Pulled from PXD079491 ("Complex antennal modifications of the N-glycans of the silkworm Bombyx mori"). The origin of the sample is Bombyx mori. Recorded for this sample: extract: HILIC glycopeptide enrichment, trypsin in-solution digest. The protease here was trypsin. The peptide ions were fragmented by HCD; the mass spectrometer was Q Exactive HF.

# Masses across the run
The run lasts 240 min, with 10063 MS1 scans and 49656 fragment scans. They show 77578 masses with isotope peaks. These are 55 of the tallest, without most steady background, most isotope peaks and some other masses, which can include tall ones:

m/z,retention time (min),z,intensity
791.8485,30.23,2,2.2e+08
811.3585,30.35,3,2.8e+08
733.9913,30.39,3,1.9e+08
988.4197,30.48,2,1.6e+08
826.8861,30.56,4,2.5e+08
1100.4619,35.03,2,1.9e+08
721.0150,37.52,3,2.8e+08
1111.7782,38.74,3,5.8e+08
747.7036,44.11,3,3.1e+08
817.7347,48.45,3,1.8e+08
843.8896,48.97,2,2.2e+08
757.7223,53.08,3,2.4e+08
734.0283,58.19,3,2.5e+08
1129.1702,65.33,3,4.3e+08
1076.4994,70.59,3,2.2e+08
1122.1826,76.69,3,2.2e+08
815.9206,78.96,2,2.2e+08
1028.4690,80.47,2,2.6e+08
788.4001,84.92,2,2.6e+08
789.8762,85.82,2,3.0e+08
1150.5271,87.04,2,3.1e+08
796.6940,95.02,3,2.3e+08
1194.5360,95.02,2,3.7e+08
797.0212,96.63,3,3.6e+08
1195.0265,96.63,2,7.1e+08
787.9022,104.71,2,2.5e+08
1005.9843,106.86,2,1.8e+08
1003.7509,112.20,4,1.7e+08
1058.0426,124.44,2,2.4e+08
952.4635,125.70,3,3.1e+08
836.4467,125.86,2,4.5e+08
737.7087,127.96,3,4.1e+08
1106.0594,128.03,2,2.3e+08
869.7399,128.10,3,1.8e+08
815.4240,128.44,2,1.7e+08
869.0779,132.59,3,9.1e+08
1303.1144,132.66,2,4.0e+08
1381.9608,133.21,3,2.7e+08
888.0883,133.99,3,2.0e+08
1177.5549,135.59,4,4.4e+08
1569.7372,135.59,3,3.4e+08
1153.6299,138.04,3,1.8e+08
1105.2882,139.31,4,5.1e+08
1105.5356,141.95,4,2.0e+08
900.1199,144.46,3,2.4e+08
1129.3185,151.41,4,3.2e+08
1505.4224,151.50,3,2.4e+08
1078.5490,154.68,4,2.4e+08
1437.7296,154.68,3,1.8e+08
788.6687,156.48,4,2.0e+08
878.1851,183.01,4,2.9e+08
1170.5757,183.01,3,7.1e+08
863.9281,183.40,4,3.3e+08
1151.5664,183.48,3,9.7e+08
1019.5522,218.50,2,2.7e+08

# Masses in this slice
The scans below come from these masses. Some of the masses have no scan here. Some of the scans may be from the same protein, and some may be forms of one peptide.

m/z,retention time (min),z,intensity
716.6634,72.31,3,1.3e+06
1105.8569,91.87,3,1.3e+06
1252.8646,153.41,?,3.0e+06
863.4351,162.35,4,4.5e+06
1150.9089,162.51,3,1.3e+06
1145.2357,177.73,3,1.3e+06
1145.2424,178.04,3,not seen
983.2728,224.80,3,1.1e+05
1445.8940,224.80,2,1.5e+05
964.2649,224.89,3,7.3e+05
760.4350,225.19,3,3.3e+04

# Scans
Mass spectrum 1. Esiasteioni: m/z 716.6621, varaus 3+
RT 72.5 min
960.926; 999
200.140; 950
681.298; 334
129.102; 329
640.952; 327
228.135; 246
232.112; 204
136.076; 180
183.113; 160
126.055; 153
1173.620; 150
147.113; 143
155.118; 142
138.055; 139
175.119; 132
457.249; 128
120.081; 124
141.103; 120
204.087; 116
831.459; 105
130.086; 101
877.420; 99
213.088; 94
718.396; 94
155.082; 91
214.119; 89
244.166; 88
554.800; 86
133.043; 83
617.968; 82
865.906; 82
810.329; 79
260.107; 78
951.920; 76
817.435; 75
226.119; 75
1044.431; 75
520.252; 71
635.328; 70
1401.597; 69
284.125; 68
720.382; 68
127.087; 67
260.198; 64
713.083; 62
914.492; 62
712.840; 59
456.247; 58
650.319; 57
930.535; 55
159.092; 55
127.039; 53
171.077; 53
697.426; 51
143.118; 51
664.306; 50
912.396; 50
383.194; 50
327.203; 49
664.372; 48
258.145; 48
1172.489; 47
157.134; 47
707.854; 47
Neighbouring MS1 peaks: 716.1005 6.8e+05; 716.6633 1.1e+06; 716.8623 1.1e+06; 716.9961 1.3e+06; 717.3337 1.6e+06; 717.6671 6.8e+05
First choice: NLPGEVHTQQSFEGC(cam)STEK (0.90)
From: Peptidase S1 domain-containing protein (A0A8R2AL68)
Fragment assignments:
960.926; 999 [y_17(2+)]
200.140; 950 [a_2]
681.298; 334 [?]
129.102; 329 [y_1-18]
640.952; 327 [y_17(3+)]
228.135; 246 [b_2]
232.112; 204 [?]
136.076; 180 [?]
183.113; 160 [?]
126.055; 153 [?]
1173.620; 150 [?]
147.113; 143 [y_1]
155.118; 142 [?]
138.055; 139 [?]
175.119; 132 [?]
457.249; 128 [?]
120.081; 124 [immonium F]
141.103; 120 [?]
204.087; 116 [?]
831.459; 105 [?]
130.086; 101 [y_1-17]
877.420; 99 [?]
213.088; 94 [?]
718.396; 94 [?]
155.082; 91 [int PG]
214.119; 89 [?]
244.166; 88 [?]
554.800; 86 [?]
133.043; 83 [immonium C(cam)]
617.968; 82 [?]
865.906; 82 [?]
810.329; 79 [y_7]
260.107; 78 [?]
951.920; 76 [y_17-18(2+)]
817.435; 75 [?]
226.119; 75 [?]
1044.431; 75 [y_9]
520.252; 71 [int PGEVH]
635.328; 70 [?]
1401.597; 69 [y_12]
284.125; 68 [int PGE]
720.382; 68 [?]
127.087; 67 [int PG-28]
260.198; 64 [?]
713.083; 62 [?]
914.492; 62 [?]
712.840; 59 [?]
456.247; 58 [?]
650.319; 57 [?]
930.535; 55 [?]
159.092; 55 [?]
127.039; 53 [?]
171.077; 53 [?]
697.426; 51 [?]
143.118; 51 [?]
664.306; 50 [?]
912.396; 50 [y_16(2+)]
383.194; 50 [int PGEV]
327.203; 49 [?]
664.372; 48 [?]
258.145; 48 [y_2-18]
1172.489; 47 [y_10]
157.134; 47 [?]
707.854; 47 [?]

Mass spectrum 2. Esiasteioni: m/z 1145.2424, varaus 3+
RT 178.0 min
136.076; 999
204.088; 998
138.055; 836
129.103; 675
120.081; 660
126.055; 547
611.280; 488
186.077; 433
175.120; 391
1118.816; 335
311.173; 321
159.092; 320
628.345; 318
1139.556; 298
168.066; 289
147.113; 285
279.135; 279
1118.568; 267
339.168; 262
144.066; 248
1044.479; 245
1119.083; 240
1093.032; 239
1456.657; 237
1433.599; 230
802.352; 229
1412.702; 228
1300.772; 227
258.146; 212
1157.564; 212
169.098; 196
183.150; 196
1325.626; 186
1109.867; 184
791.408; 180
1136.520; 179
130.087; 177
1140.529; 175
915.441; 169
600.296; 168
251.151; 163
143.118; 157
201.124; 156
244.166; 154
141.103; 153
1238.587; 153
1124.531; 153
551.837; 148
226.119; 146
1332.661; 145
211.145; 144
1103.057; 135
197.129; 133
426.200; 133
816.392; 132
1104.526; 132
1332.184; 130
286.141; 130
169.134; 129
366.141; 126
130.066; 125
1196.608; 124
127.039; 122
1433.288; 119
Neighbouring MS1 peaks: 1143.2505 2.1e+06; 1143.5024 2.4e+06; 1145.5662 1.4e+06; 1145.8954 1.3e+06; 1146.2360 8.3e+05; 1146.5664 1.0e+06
First choice: (pyro)-QNISNAC(cam)GTIALVHSVANNTDIIELSDGHMQK (0.90)
From: Ubiquitin carboxyl-terminal hydrolase (101746072, E5EVW1)
Fragment assignments:
136.076; 999 [?]
204.088; 998 [?]
138.055; 836 [?]
129.103; 675 [y_1-18]
120.081; 660 [?]
126.055; 547 [?]
611.280; 488 [b_6]
186.077; 433 [?]
175.120; 391 [?]
1118.816; 335 [?]
311.173; 321 [a_3]
159.092; 320 [?]
628.345; 318 [?]
1139.556; 298 [parent-17(3+)]
168.066; 289 [?]
147.113; 285 [y_1]
279.135; 279 [?]
1118.568; 267 [?]
339.168; 262 [b_3]
144.066; 248 [?]
1044.479; 245 [y_9]
1119.083; 240 [?]
1093.032; 239 [?]
1456.657; 237 [?]
1433.599; 230 [?]
802.352; 229 [y_7]
1412.702; 228 [?]
1300.772; 227 [?]
258.146; 212 [y_2-17]
1157.564; 212 [y_10]
169.098; 196 [?]
183.150; 196 [?]
1325.626; 186 [?]
1109.867; 184 [?]
791.408; 180 [?]
1136.520; 179 [?]
130.087; 177 [y_1-17]
1140.529; 175 [y_10-17]
915.441; 169 [y_8]
600.296; 168 [y_5]
251.151; 163 [?]
143.118; 157 [?]
201.124; 156 [?]
244.166; 154 [?]
141.103; 153 [?]
1238.587; 153 [?]
1124.531; 153 [?]
551.837; 148 [?]
226.119; 146 [?]
1332.661; 145 [?]
211.145; 144 [?]
1103.057; 135 [?]
197.129; 133 [?]
426.200; 133 [b_4]
816.392; 132 [b_16-17(2+)]
1104.526; 132 [?]
1332.184; 130 [y_25(2+)]
286.141; 130 [?]
169.134; 129 [?]
366.141; 126 [?]
130.066; 125 [?]
1196.608; 124 [y_22(2+)]
127.039; 122 [?]
1433.288; 119 [?]

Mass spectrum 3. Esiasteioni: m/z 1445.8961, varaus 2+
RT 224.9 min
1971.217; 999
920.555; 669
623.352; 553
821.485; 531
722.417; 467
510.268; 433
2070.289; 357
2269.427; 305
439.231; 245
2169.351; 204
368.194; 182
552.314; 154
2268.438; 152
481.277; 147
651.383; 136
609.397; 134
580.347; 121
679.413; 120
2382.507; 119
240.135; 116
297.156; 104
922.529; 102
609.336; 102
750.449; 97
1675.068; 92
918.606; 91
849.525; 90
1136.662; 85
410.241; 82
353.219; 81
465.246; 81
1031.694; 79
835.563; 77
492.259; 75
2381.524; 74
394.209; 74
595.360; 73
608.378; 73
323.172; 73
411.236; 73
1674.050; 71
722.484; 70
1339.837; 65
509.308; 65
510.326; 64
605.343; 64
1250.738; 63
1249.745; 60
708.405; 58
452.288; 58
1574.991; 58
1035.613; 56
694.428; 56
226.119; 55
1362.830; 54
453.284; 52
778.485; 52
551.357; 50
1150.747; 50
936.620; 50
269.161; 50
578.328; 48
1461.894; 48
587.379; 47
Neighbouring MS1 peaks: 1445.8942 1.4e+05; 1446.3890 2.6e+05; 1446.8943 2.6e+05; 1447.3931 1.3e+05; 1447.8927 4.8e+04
First choice: AAAGPAAIVVVPSIVIVILTLTSFLLDVK (0.99)
From: Nicotinic acetylcholine receptor alpha 9 subunit (A8HTD3)
Fragment assignments:
1971.217; 999 [y_18]
920.555; 669 [b_11]
623.352; 553 [b_8]
821.485; 531 [b_10]
722.417; 467 [b_9]
510.268; 433 [b_7]
2070.289; 357 [b_22]
2269.427; 305 [y_21 13C]
439.231; 245 [b_6]
2169.351; 204 [y_20]
368.194; 182 [b_5]
552.314; 154 [?]
2268.438; 152 [y_21]
481.277; 147 [?]
651.383; 136 [?]
609.397; 134 [int PSIVIV]
580.347; 121 [?]
679.413; 120 [?]
2382.507; 119 [?]
240.135; 116 [int PAA]
297.156; 104 [int AAGP]
922.529; 102 [y_8]
609.336; 102 [?]
750.449; 97 [?]
1675.068; 92 [y_15 13C]
918.606; 91 [?]
849.525; 90 [?]
1136.662; 85 [y_10]
410.241; 82 [?]
353.219; 81 [int PAAI]
465.246; 81 [?]
1031.694; 79 [?]
835.563; 77 [?]
492.259; 75 [b_7-18]
2381.524; 74 [y_22]
394.209; 74 [?]
595.360; 73 [a_8]
608.378; 73 [?]
323.172; 73 [?]
411.236; 73 [a_6]
1674.050; 71 [y_15]
722.484; 70 [?]
1339.837; 65 [?]
509.308; 65 [?]
510.326; 64 [int PSIVI]
605.343; 64 [b_8-18]
1250.738; 63 [y_11 13C]
1249.745; 60 [y_11]
708.405; 58 [?]
452.288; 58 [int PAAIV]
1574.991; 58 [y_14]
1035.613; 56 [y_9]
694.428; 56 [a_9]
226.119; 55 [int AGP]
1362.830; 54 [y_12]
453.284; 52 [?]
778.485; 52 [?]
551.357; 50 [int PAAIVV]
1150.747; 50 [?]
936.620; 50 [?]
269.161; 50 [?]
578.328; 48 [?]
1461.894; 48 [y_13]
587.379; 47 [y_5]

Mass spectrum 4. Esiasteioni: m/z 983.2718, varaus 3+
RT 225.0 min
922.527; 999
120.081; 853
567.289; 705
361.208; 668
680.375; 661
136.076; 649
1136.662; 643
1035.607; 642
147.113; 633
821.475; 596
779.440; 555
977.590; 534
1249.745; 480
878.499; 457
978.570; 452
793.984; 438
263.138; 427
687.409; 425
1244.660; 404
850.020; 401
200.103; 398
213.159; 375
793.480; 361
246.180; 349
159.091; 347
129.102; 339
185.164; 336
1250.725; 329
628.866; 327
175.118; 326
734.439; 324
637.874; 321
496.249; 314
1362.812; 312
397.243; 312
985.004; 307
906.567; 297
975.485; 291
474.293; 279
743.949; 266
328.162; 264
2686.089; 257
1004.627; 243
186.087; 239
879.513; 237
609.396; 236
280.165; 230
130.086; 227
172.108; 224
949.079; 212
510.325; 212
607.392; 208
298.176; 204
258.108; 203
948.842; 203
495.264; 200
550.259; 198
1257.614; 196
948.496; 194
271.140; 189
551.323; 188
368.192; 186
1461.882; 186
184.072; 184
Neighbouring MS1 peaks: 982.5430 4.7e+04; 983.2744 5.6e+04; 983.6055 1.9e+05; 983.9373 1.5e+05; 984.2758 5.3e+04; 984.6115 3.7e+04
First choice: (cam)-AAAGPAAIVVVPSIVIVILTLTSFLLDVK (0.50)
From: Nicotinic acetylcholine receptor alpha 9 subunit (A8HTD3), if the peptide is right
Fragment assignments:
922.527; 999 [y_8]
120.081; 853 [immonium F]
567.289; 705 [b_7]
361.208; 668 [y_3]
680.375; 661 [b_8]
136.076; 649 [?]
1136.662; 643 [y_10]
1035.607; 642 [y_9]
147.113; 633 [y_1]
821.475; 596 [y_7]
779.440; 555 [b_9]
977.590; 534 [b_11]
1249.745; 480 [y_11]
878.499; 457 [b_10]
978.570; 452 [?]
793.984; 438 [?]
263.138; 427 [?]
687.409; 425 [?]
1244.660; 404 [?]
850.020; 401 [?]
200.103; 398 [b_2]
213.159; 375 [int IV]
793.480; 361 [?]
246.180; 349 [y_2]
159.091; 347 [?]
129.102; 339 [y_1-18]
185.164; 336 [int IV-28]
1250.725; 329 [?]
628.866; 327 [?]
175.118; 326 [?]
734.439; 324 [y_6]
637.874; 321 [?]
496.249; 314 [b_6]
1362.812; 312 [y_12]
397.243; 312 [int VPSI]
985.004; 307 [?]
906.567; 297 [?]
975.485; 291 [?]
474.293; 279 [y_4]
743.949; 266 [?]
328.162; 264 [b_4]
2686.089; 257 [?]
1004.627; 243 [?]
186.087; 239 [?]
879.513; 237 [?]
609.396; 236 [int PSIVIV]
280.165; 230 [int PSI-18]
130.086; 227 [y_1-17]
172.108; 224 [a_2]
949.079; 212 [?]
510.325; 212 [int PSIVI]
607.392; 208 [?]
298.176; 204 [int PSI]
258.108; 203 [?]
948.842; 203 [?]
495.264; 200 [?]
550.259; 198 [?]
1257.614; 196 [?]
948.496; 194 [?]
271.140; 189 [b_3]
551.323; 188 [?]
368.192; 186 [?]
1461.882; 186 [y_13]
184.072; 184 [?]

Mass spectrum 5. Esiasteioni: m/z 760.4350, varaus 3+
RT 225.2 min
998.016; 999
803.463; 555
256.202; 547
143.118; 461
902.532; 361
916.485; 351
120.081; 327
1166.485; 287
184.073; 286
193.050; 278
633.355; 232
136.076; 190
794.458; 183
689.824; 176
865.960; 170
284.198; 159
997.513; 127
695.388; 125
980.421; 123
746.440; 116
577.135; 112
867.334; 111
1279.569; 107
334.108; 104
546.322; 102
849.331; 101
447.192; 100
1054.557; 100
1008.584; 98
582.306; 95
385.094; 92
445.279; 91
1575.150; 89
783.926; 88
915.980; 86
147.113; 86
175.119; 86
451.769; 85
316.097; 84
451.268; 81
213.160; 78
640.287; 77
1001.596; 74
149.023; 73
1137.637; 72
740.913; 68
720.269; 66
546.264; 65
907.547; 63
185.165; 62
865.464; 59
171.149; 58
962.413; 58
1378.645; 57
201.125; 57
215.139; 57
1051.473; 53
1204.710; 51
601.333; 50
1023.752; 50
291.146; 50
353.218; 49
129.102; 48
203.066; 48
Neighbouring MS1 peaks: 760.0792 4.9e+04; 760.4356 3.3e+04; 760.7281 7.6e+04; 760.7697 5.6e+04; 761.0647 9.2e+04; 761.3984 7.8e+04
First choice: DSMIVTLVGIIETLVLMYLR (0.99)
From: Nicotinic acetylcholine receptor alpha 9 subunit (A8HTD3)
Fragment assignments:
998.016; 999 [?]
803.463; 555 [?]
256.202; 547 [?]
143.118; 461 [?]
902.532; 361 [?]
916.485; 351 [b_9]
120.081; 327 [?]
1166.485; 287 [?]
184.073; 286 [?]
193.050; 278 [?]
633.355; 232 [?]
136.076; 190 [immonium Y]
794.458; 183 [y_6]
689.824; 176 [?]
865.960; 170 [?]
284.198; 159 [?]
997.513; 127 [?]
695.388; 125 [y_5]
980.421; 123 [?]
746.440; 116 [?]
577.135; 112 [?]
867.334; 111 [?]
1279.569; 107 [?]
334.108; 104 [b_3]
546.322; 102 [?]
849.331; 101 [?]
447.192; 100 [b_4]
1054.557; 100 [?]
1008.584; 98 [y_8]
582.306; 95 [y_4]
385.094; 92 [?]
445.279; 91 [?]
1575.150; 89 [?]
783.926; 88 [?]
915.980; 86 [?]
147.113; 86 [?]
175.119; 86 [y_1]
451.769; 85 [?]
316.097; 84 [b_3-18]
451.268; 81 [y_3]
213.160; 78 [?]
640.287; 77 [?]
1001.596; 74 [?]
149.023; 73 [?]
1137.637; 72 [y_9]
740.913; 68 [?]
720.269; 66 [?]
546.264; 65 [b_5]
907.547; 63 [y_7]
185.165; 62 [?]
865.464; 59 [?]
171.149; 58 [?]
962.413; 58 [?]
1378.645; 57 [?]
201.125; 57 [?]
215.139; 57 [?]
1051.473; 53 [?]
1204.710; 51 [?]
601.333; 50 [?]
1023.752; 50 [?]
291.146; 50 [?]
353.218; 49 [?]
129.102; 48 [?]
203.066; 48 [b_2]
Apparently also in the isolation window: SGETEDTFIADLVVGLSTGQIK [z=3] - 147.11 y_1; 445.28 y_4; 546.32 y_5; 633.36 y_6; 720.27 b_7; 746.44 y_7; 803.46 y_8; 867.33 b_8; 902.53 y_9; 980.42 b_9; 1001.60 y_10; 1166.49 b_11; 1279.57 b_12; 1378.65 b_13

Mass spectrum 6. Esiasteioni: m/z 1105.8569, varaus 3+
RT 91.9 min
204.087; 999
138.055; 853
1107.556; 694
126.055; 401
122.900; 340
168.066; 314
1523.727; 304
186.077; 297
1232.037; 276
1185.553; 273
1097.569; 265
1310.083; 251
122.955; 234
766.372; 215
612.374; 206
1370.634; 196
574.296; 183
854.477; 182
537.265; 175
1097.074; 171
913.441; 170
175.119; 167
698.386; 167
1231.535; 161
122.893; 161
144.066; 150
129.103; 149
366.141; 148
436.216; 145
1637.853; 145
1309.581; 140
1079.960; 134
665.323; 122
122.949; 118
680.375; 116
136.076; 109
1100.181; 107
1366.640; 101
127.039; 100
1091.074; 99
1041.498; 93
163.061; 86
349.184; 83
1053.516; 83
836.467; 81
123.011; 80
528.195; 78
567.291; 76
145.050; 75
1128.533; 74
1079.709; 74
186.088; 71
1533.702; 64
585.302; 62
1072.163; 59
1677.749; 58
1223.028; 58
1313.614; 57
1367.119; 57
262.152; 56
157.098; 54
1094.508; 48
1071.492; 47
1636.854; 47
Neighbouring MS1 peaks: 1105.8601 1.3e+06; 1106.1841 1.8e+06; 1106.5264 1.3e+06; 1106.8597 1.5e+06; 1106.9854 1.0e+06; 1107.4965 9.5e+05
First choice: GVGQGSVIGVGQN(deam)GQGNQGSYGQGSQFTQTSSSR (0.70); else GVGQGSVIGVGQNGQGN(deam)QGSYGQGSQFTQTSSSR (0.10)
From: Peptidase S1 domain-containing protein (A0A8R2AL68)
Fragment assignments, taking the likeliest candidate:
204.087; 999 [?]
138.055; 853 [?]
1107.556; 694 [?]
126.055; 401 [?]
122.900; 340 [?]
168.066; 314 [?]
1523.727; 304 [?]
186.077; 297 [?]
1232.037; 276 [y_24(2+) 13C]
1185.553; 273 [y_11]
1097.569; 265 [?]
1310.083; 251 [y_26(2+) 13C]
122.955; 234 [?]
766.372; 215 [y_7]
612.374; 206 [?]
1370.634; 196 [y_13]
574.296; 183 [?]
854.477; 182 [b_10]
537.265; 175 [y_5]
1097.074; 171 [?]
913.441; 170 [y_8]
175.119; 167 [y_1]
698.386; 167 [b_8]
1231.535; 161 [y_24(2+)]
122.893; 161 [?]
144.066; 150 [?]
129.103; 149 [a_2]
366.141; 148 [?]
436.216; 145 [y_4]
1637.853; 145 [?]
1309.581; 140 [y_26(2+)]
1079.960; 134 [?]
665.323; 122 [y_6]
122.949; 118 [?]
680.375; 116 [b_8-18]
136.076; 109 [immonium Y]
1100.181; 107 [parent-17(3+)]
1366.640; 101 [?]
127.039; 100 [?]
1091.074; 99 [?]
1041.498; 93 [y_9]
163.061; 86 [?]
349.184; 83 [y_3]
1053.516; 83 [?]
836.467; 81 [b_10-18]
123.011; 80 [?]
528.195; 78 [?]
567.291; 76 [b_7-18]
145.050; 75 [?]
1128.533; 74 [y_10]
1079.709; 74 [?]
186.088; 71 [?]
1533.702; 64 [y_14]
585.302; 62 [b_7]
1072.163; 59 [?]
1677.749; 58 [y_16]
1223.028; 58 [y_24-17(2+)]
1313.614; 57 [y_12]
1367.119; 57 [?]
262.152; 56 [y_2]
157.098; 54 [b_2]
1094.508; 48 [?]
1071.492; 47 [?]
1636.854; 47 [?]

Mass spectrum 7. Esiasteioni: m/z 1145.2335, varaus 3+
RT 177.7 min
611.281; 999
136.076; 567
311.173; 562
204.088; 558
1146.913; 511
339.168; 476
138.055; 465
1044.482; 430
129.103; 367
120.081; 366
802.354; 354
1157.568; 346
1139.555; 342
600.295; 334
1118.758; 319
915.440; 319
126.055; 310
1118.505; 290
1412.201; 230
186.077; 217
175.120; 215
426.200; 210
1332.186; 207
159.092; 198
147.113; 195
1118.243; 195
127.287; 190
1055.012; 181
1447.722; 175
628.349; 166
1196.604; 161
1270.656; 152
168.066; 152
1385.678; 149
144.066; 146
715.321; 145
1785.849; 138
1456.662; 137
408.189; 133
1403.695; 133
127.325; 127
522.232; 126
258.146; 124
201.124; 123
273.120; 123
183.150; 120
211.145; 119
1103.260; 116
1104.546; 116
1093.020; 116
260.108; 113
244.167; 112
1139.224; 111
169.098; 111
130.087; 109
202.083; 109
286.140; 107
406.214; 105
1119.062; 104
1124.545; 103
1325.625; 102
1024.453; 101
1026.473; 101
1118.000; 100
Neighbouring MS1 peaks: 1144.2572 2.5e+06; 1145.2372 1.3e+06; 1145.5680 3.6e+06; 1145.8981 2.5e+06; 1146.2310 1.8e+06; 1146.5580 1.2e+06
Same precursor as scan 2 and at about the same time. Recurring here: that scan's y_1, y_5, y_7, y_8, y_9, y_10, y_22(2+) and y_25(2+).
First choice: (pyro)-QNISNAC(cam)GTIALVHSVANNTDIIELSDGHMQK (0.99)
From: Ubiquitin carboxyl-terminal hydrolase (101746072, E5EVW1)
Fragment assignments:
611.281; 999 [b_6]
136.076; 567 [?]
311.173; 562 [a_3]
204.088; 558 [?]
1146.913; 511 [?]
339.168; 476 [b_3]
138.055; 465 [?]
1044.482; 430 [y_9]
129.103; 367 [y_1-18]
120.081; 366 [?]
802.354; 354 [y_7]
1157.568; 346 [y_10]
1139.555; 342 [parent-17(3+)]
600.295; 334 [y_5]
1118.758; 319 [?]
915.440; 319 [y_8]
126.055; 310 [?]
1118.505; 290 [?]
1412.201; 230 [y_26(2+)]
186.077; 217 [?]
175.120; 215 [?]
426.200; 210 [b_4]
1332.186; 207 [y_25(2+)]
159.092; 198 [?]
147.113; 195 [y_1]
1118.243; 195 [?]
127.287; 190 [?]
1055.012; 181 [y_19(2+)]
1447.722; 175 [y_27(2+)]
628.349; 166 [?]
1196.604; 161 [y_22(2+)]
1270.656; 152 [y_11]
168.066; 152 [?]
1385.678; 149 [y_12]
144.066; 146 [?]
715.321; 145 [y_6]
1785.849; 138 [y_16]
1456.662; 137 [?]
408.189; 133 [b_4-18]
1403.695; 133 [y_26-17(2+)]
127.325; 127 [?]
522.232; 126 [b_5-18]
258.146; 124 [y_2-17]
201.124; 123 [int IS]
273.120; 123 [int SNA]
183.150; 120 [?]
211.145; 119 [?]
1103.260; 116 [?]
1104.546; 116 [y_20(2+)]
1093.020; 116 [?]
260.108; 113 [int MQ]
244.167; 112 [?]
1139.224; 111 [parent-18(3+)]
169.098; 111 [?]
130.087; 109 [y_1-17]
202.083; 109 [int SN]
286.140; 107 [?]
406.214; 105 [y_3]
1119.062; 104 [?]
1124.545; 103 [?]
1325.625; 102 [?]
1024.453; 101 [b_10-18]
1026.473; 101 [y_9-18]
1118.000; 100 [?]

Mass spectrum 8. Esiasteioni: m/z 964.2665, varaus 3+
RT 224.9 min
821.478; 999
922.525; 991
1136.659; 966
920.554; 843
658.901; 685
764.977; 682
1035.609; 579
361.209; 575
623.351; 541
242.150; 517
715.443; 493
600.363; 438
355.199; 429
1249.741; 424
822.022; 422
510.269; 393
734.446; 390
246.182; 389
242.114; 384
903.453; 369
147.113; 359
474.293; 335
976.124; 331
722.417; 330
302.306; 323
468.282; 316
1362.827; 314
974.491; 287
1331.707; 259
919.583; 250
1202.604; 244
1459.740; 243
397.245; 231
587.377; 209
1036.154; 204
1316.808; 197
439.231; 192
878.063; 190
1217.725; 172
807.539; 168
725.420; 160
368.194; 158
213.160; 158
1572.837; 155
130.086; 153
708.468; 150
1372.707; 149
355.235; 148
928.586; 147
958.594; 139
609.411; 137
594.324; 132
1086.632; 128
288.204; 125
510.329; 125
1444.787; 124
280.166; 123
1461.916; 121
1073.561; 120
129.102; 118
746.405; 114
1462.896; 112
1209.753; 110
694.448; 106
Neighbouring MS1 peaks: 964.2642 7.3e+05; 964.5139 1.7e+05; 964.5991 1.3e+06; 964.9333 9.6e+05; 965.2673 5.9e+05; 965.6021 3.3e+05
The same neutral mass as scan 3, in a different charge state and at about the same time. Recurring here: scan 3's b_9, b_11, y_5, y_8, y_9, y_10, y_11 and y_12.
First choice: AAAGPAAIVVVPSIVIVILTLTSFLLDVK (0.99)
From: Nicotinic acetylcholine receptor alpha 9 subunit (A8HTD3)
Fragment assignments:
821.478; 999 [?]
922.525; 991 [y_8]
1136.659; 966 [y_10]
920.554; 843 [b_11]
658.901; 685 [?]
764.977; 682 [?]
1035.609; 579 [y_9]
361.209; 575 [y_3]
623.351; 541 [b_8]
242.150; 517 [?]
715.443; 493 [?]
600.363; 438 [?]
355.199; 429 [?]
1249.741; 424 [y_11]
822.022; 422 [?]
510.269; 393 [b_7]
734.446; 390 [y_6]
246.182; 389 [y_2]
242.114; 384 [?]
903.453; 369 [?]
147.113; 359 [y_1]
474.293; 335 [y_4]
976.124; 331 [?]
722.417; 330 [b_9]
302.306; 323 [?]
468.282; 316 [?]
1362.827; 314 [y_12]
974.491; 287 [?]
1331.707; 259 [?]
919.583; 250 [?]
1202.604; 244 [?]
1459.740; 243 [?]
397.245; 231 [int VPSI]
587.377; 209 [y_5]
1036.154; 204 [?]
1316.808; 197 [?]
439.231; 192 [b_6]
878.063; 190 [?]
1217.725; 172 [b_14]
807.539; 168 [?]
725.420; 160 [?]
368.194; 158 [b_5]
213.160; 158 [int IV]
1572.837; 155 [?]
130.086; 153 [y_1-17]
708.468; 150 [?]
1372.707; 149 [?]
355.235; 148 [?]
928.586; 147 [y_17-18(2+)]
958.594; 139 [?]
609.411; 137 [?]
594.324; 132 [?]
1086.632; 128 [b_13-18]
288.204; 125 [?]
510.329; 125 [int PSIVI]
1444.787; 124 [?]
280.166; 123 [?]
1461.916; 121 [?]
1073.561; 120 [?]
129.102; 118 [y_1-18]
746.405; 114 [?]
1462.896; 112 [?]
1209.753; 110 [?]
694.448; 106 [?]
Apparently also in the isolation window: LQIQITELELSLDVANK [z=2] - 242.15 b_2; 355.24 b_3; 746.41 y_7; 1331.71 y_12; 1444.79 y_13

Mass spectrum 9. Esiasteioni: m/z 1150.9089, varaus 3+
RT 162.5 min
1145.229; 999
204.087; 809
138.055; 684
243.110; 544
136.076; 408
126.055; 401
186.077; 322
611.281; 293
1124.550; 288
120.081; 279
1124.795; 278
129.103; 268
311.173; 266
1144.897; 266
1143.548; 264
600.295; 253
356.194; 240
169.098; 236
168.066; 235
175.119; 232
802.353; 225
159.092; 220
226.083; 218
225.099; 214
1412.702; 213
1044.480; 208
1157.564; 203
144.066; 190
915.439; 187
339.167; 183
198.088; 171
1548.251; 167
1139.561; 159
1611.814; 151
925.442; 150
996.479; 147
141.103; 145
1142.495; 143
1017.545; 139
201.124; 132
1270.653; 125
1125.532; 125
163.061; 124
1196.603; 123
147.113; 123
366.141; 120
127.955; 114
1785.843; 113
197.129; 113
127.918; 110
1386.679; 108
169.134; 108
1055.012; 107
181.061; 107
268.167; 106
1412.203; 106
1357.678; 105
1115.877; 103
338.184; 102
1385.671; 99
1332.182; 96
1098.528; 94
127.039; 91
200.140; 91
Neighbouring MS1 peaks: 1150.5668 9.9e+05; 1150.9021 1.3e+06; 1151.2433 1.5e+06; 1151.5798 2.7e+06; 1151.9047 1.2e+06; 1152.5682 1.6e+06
Against scan 2, this peptide measures about 17.00 Da heavier. Recurring here: scan 2's y_1, y_5, y_7, y_8, y_9, y_10, y_22(2+) and y_25(2+).
First choice: QNISNAC(cam)GTIALVHSVANNTDIIELSDGHMQK (0.90)
From: Ubiquitin carboxyl-terminal hydrolase (101746072, E5EVW1)
Fragment assignments:
1145.229; 999 [parent-17(3+)]
204.087; 809 [?]
138.055; 684 [?]
243.110; 544 [b_2]
136.076; 408 [?]
126.055; 401 [?]
186.077; 322 [?]
611.281; 293 [b_6-17]
1124.550; 288 [?]
120.081; 279 [?]
1124.795; 278 [?]
129.103; 268 [y_1-18]
311.173; 266 [?]
1144.897; 266 [parent-18(3+)]
1143.548; 264 [?]
600.295; 253 [y_5]
356.194; 240 [b_3]
169.098; 236 [?]
168.066; 235 [?]
175.119; 232 [?]
802.353; 225 [y_7]
159.092; 220 [?]
226.083; 218 [b_2-17]
225.099; 214 [b_2-18]
1412.702; 213 [y_26(2+) 13C]
1044.480; 208 [y_9]
1157.564; 203 [y_10]
144.066; 190 [?]
915.439; 187 [y_8]
339.167; 183 [b_3-17]
198.088; 171 [?]
1548.251; 167 [y_29(2+)]
1139.561; 159 [y_10-18]
1611.814; 151 [?]
925.442; 150 [?]
996.479; 147 [?]
141.103; 145 [?]
1142.495; 143 [?]
1017.545; 139 [?]
201.124; 132 [?]
1270.653; 125 [y_11]
1125.532; 125 [?]
163.061; 124 [?]
1196.603; 123 [y_22(2+)]
147.113; 123 [y_1]
366.141; 120 [?]
127.955; 114 [?]
1785.843; 113 [y_16]
197.129; 113 [?]
127.918; 110 [?]
1386.679; 108 [y_12 13C]
169.134; 108 [?]
1055.012; 107 [y_19(2+)]
181.061; 107 [?]
268.167; 106 [?]
1412.203; 106 [y_26(2+)]
1357.678; 105 [?]
1115.877; 103 [?]
338.184; 102 [b_3-18]
1385.671; 99 [y_12]
1332.182; 96 [y_25(2+)]
1098.528; 94 [?]
127.039; 91 [?]
200.140; 91 [?]

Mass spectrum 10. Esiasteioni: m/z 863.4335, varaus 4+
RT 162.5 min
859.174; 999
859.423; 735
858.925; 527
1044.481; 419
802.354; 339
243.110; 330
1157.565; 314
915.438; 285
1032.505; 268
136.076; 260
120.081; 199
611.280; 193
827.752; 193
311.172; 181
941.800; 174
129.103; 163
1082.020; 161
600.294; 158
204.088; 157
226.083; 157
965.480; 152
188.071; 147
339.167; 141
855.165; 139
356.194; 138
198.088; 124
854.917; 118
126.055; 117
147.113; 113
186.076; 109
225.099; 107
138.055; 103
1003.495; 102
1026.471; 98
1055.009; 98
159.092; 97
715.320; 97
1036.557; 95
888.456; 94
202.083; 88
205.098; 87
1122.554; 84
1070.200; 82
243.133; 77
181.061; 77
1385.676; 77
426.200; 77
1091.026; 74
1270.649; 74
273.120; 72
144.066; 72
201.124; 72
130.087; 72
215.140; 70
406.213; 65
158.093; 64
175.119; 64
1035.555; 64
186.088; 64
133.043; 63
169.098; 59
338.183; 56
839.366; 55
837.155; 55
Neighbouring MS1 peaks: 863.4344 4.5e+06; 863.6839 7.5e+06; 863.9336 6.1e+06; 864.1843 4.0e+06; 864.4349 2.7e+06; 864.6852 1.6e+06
The same neutral mass as scan 9, in a different charge state and at about the same time. Shared peaks include that scan's y_5, y_7, y_8, y_9, y_10, y_11, y_12 and y_19(2+).
First choice: QNISNAC(cam)GTIALVHSVANNTDIIELSDGHMQK (0.99)
From: Ubiquitin carboxyl-terminal hydrolase (101746072, E5EVW1)
Fragment assignments:
859.174; 999 [parent-17(4+)]
859.423; 735 [parent-17(4+) 13C]
858.925; 527 [parent-18(4+)]
1044.481; 419 [y_9]
802.354; 339 [y_7]
243.110; 330 [b_2]
1157.565; 314 [y_10]
915.438; 285 [y_8]
1032.505; 268 [y_29(3+)]
136.076; 260 [?]
120.081; 199 [?]
611.280; 193 [b_6-17]
827.752; 193 [?]
311.172; 181 [?]
941.800; 174 [y_26(3+)]
129.103; 163 [y_1-18]
1082.020; 161 [b_21-18(2+)]
600.294; 158 [y_5]
204.088; 157 [?]
226.083; 157 [b_2-17]
965.480; 152 [y_27(3+)]
188.071; 147 [?]
339.167; 141 [b_3-17]
855.165; 139 [?]
356.194; 138 [b_3]
198.088; 124 [?]
854.917; 118 [?]
126.055; 117 [?]
147.113; 113 [y_1]
186.076; 109 [?]
225.099; 107 [b_2-18]
138.055; 103 [?]
1003.495; 102 [y_28(3+)]
1026.471; 98 [y_9-18]
1055.009; 98 [y_19(2+)]
159.092; 97 [?]
715.320; 97 [y_6]
1036.557; 95 [?]
888.456; 94 [y_25(3+)]
202.083; 88 [int SN]
205.098; 87 [?]
1122.554; 84 [?]
1070.200; 82 [y_30(3+)]
243.133; 77 [int IE]
181.061; 77 [?]
1385.676; 77 [y_12]
426.200; 77 [b_4-17]
1091.026; 74 [b_21(2+)]
1270.649; 74 [y_11]
273.120; 72 [int SNA]
144.066; 72 [?]
201.124; 72 [int IS]
130.087; 72 [y_1-17]
215.140; 70 [int TI]
406.213; 65 [y_3]
158.093; 64 [int NA-28]
175.119; 64 [?]
1035.555; 64 [?]
186.088; 64 [int NA]
133.043; 63 [immonium C(cam)]
169.098; 59 [?]
338.183; 56 [b_3-18]
839.366; 55 [?]
837.155; 55 [?]

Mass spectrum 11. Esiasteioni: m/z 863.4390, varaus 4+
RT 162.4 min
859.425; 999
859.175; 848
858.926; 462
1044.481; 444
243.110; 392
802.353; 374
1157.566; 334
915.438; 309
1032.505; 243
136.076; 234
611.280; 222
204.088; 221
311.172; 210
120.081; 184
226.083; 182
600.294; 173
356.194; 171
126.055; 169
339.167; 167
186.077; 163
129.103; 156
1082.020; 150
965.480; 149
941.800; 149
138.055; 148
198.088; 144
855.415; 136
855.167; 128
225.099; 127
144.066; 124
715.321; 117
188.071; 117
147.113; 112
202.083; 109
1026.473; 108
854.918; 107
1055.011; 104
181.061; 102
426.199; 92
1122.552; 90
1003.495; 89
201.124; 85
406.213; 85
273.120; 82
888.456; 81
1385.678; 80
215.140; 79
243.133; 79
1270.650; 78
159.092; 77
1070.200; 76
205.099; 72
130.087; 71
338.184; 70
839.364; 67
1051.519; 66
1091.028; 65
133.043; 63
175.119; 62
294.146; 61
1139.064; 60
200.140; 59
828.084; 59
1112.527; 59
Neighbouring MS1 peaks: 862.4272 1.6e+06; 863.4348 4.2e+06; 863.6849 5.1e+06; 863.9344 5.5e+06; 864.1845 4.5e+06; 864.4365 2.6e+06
Same precursor as scan 10 and at about the same time. Shared peaks include that scan's y_12, y_19(2+), y_25(3+), y_26(3+), y_27(3+), y_28(3+), y_29(3+) and y_30(3+).
First choice: QNISNAC(cam)GTIALVHSVANNTDIIELSDGHMQK (0.99)
From: Ubiquitin carboxyl-terminal hydrolase (101746072, E5EVW1)
Fragment assignments:
859.425; 999 [parent-17(4+) 13C]
859.175; 848 [parent-17(4+)]
858.926; 462 [parent-18(4+)]
1044.481; 444 [y_9]
243.110; 392 [b_2]
802.353; 374 [y_7]
1157.566; 334 [y_10]
915.438; 309 [y_8]
1032.505; 243 [y_29(3+)]
136.076; 234 [?]
611.280; 222 [b_6-17]
204.088; 221 [?]
311.172; 210 [?]
120.081; 184 [?]
226.083; 182 [b_2-17]
600.294; 173 [y_5]
356.194; 171 [b_3]
126.055; 169 [?]
339.167; 167 [b_3-17]
186.077; 163 [?]
129.103; 156 [y_1-18]
1082.020; 150 [b_21-18(2+)]
965.480; 149 [y_27(3+)]
941.800; 149 [y_26(3+)]
138.055; 148 [?]
198.088; 144 [?]
855.415; 136 [?]
855.167; 128 [?]
225.099; 127 [b_2-18]
144.066; 124 [?]
715.321; 117 [y_6]
188.071; 117 [?]
147.113; 112 [y_1]
202.083; 109 [int SN]
1026.473; 108 [y_9-18]
854.918; 107 [?]
1055.011; 104 [y_19(2+)]
181.061; 102 [?]
426.199; 92 [b_4-17]
1122.552; 90 [?]
1003.495; 89 [y_28(3+)]
201.124; 85 [int IS]
406.213; 85 [y_3]
273.120; 82 [int SNA]
888.456; 81 [y_25(3+)]
1385.678; 80 [y_12]
215.140; 79 [int TI]
243.133; 79 [int IE]
1270.650; 78 [y_11]
159.092; 77 [?]
1070.200; 76 [y_30(3+)]
205.099; 72 [?]
130.087; 71 [y_1-17]
338.184; 70 [b_3-18]
839.364; 67 [?]
1051.519; 66 [?]
1091.028; 65 [b_21(2+)]
133.043; 63 [immonium C(cam)]
175.119; 62 [?]
294.146; 61 [?]
1139.064; 60 [b_22-17(2+)]
200.140; 59 [?]
828.084; 59 [?]
1112.527; 59 [b_11-18]

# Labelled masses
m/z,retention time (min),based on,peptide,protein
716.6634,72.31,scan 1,NLPGEVHTQQSFEGC(cam)STEK,Peptidase S1 domain-containing protein (A0A8R2AL68)
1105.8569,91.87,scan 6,GVGQGSVIGVGQN(deam)GQGNQGSYGQGSQFTQTSSSR (site uncertain),Peptidase S1 domain-containing protein (A0A8R2AL68)
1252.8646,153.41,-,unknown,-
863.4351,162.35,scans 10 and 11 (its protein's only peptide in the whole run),QNISNAC(cam)GTIALVHSVANNTDIIELSDGHMQK,Ubiquitin carboxyl-terminal hydrolase (E5EVW1) (rests on one peptide)
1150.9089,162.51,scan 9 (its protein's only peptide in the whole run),QNISNAC(cam)GTIALVHSVANNTDIIELSDGHMQK,Ubiquitin carboxyl-terminal hydrolase (E5EVW1) (rests on one peptide)
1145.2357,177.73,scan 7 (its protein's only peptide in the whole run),(pyro)-QNISNAC(cam)GTIALVHSVANNTDIIELSDGHMQK,Ubiquitin carboxyl-terminal hydrolase (E5EVW1) (rests on one peptide)
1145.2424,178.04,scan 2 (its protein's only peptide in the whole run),(pyro)-QNISNAC(cam)GTIALVHSVANNTDIIELSDGHMQK,Ubiquitin carboxyl-terminal hydrolase (E5EVW1) (rests on one peptide)
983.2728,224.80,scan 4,(cam)-AAAGPAAIVVVPSIVIVILTLTSFLLDVK (only a guess),"Nicotinic acetylcholine receptor alpha 9 subunit (A8HTD3), if the peptide is right"
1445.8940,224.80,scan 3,AAAGPAAIVVVPSIVIVILTLTSFLLDVK,Nicotinic acetylcholine receptor alpha 9 subunit (A8HTD3)
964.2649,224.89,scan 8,AAAGPAAIVVVPSIVIVILTLTSFLLDVK,Nicotinic acetylcholine receptor alpha 9 subunit (A8HTD3)
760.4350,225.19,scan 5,DSMIVTLVGIIETLVLMYLR,Nicotinic acetylcholine receptor alpha 9 subunit (A8HTD3)

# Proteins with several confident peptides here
- Scans 1 and 6: 2 peptides of Peptidase S1 domain-containing protein (A0A8R2AL68). These scans cover residues 72-90 and 796-829 of its 1818 residues.
- Scans 3, 5 and 8: 2 peptides of Nicotinic acetylcholine receptor alpha 9 subunit (A8HTD3). These scans cover residues 242-270 and 312-331 of its 418 residues. Scan 4 may belong here too.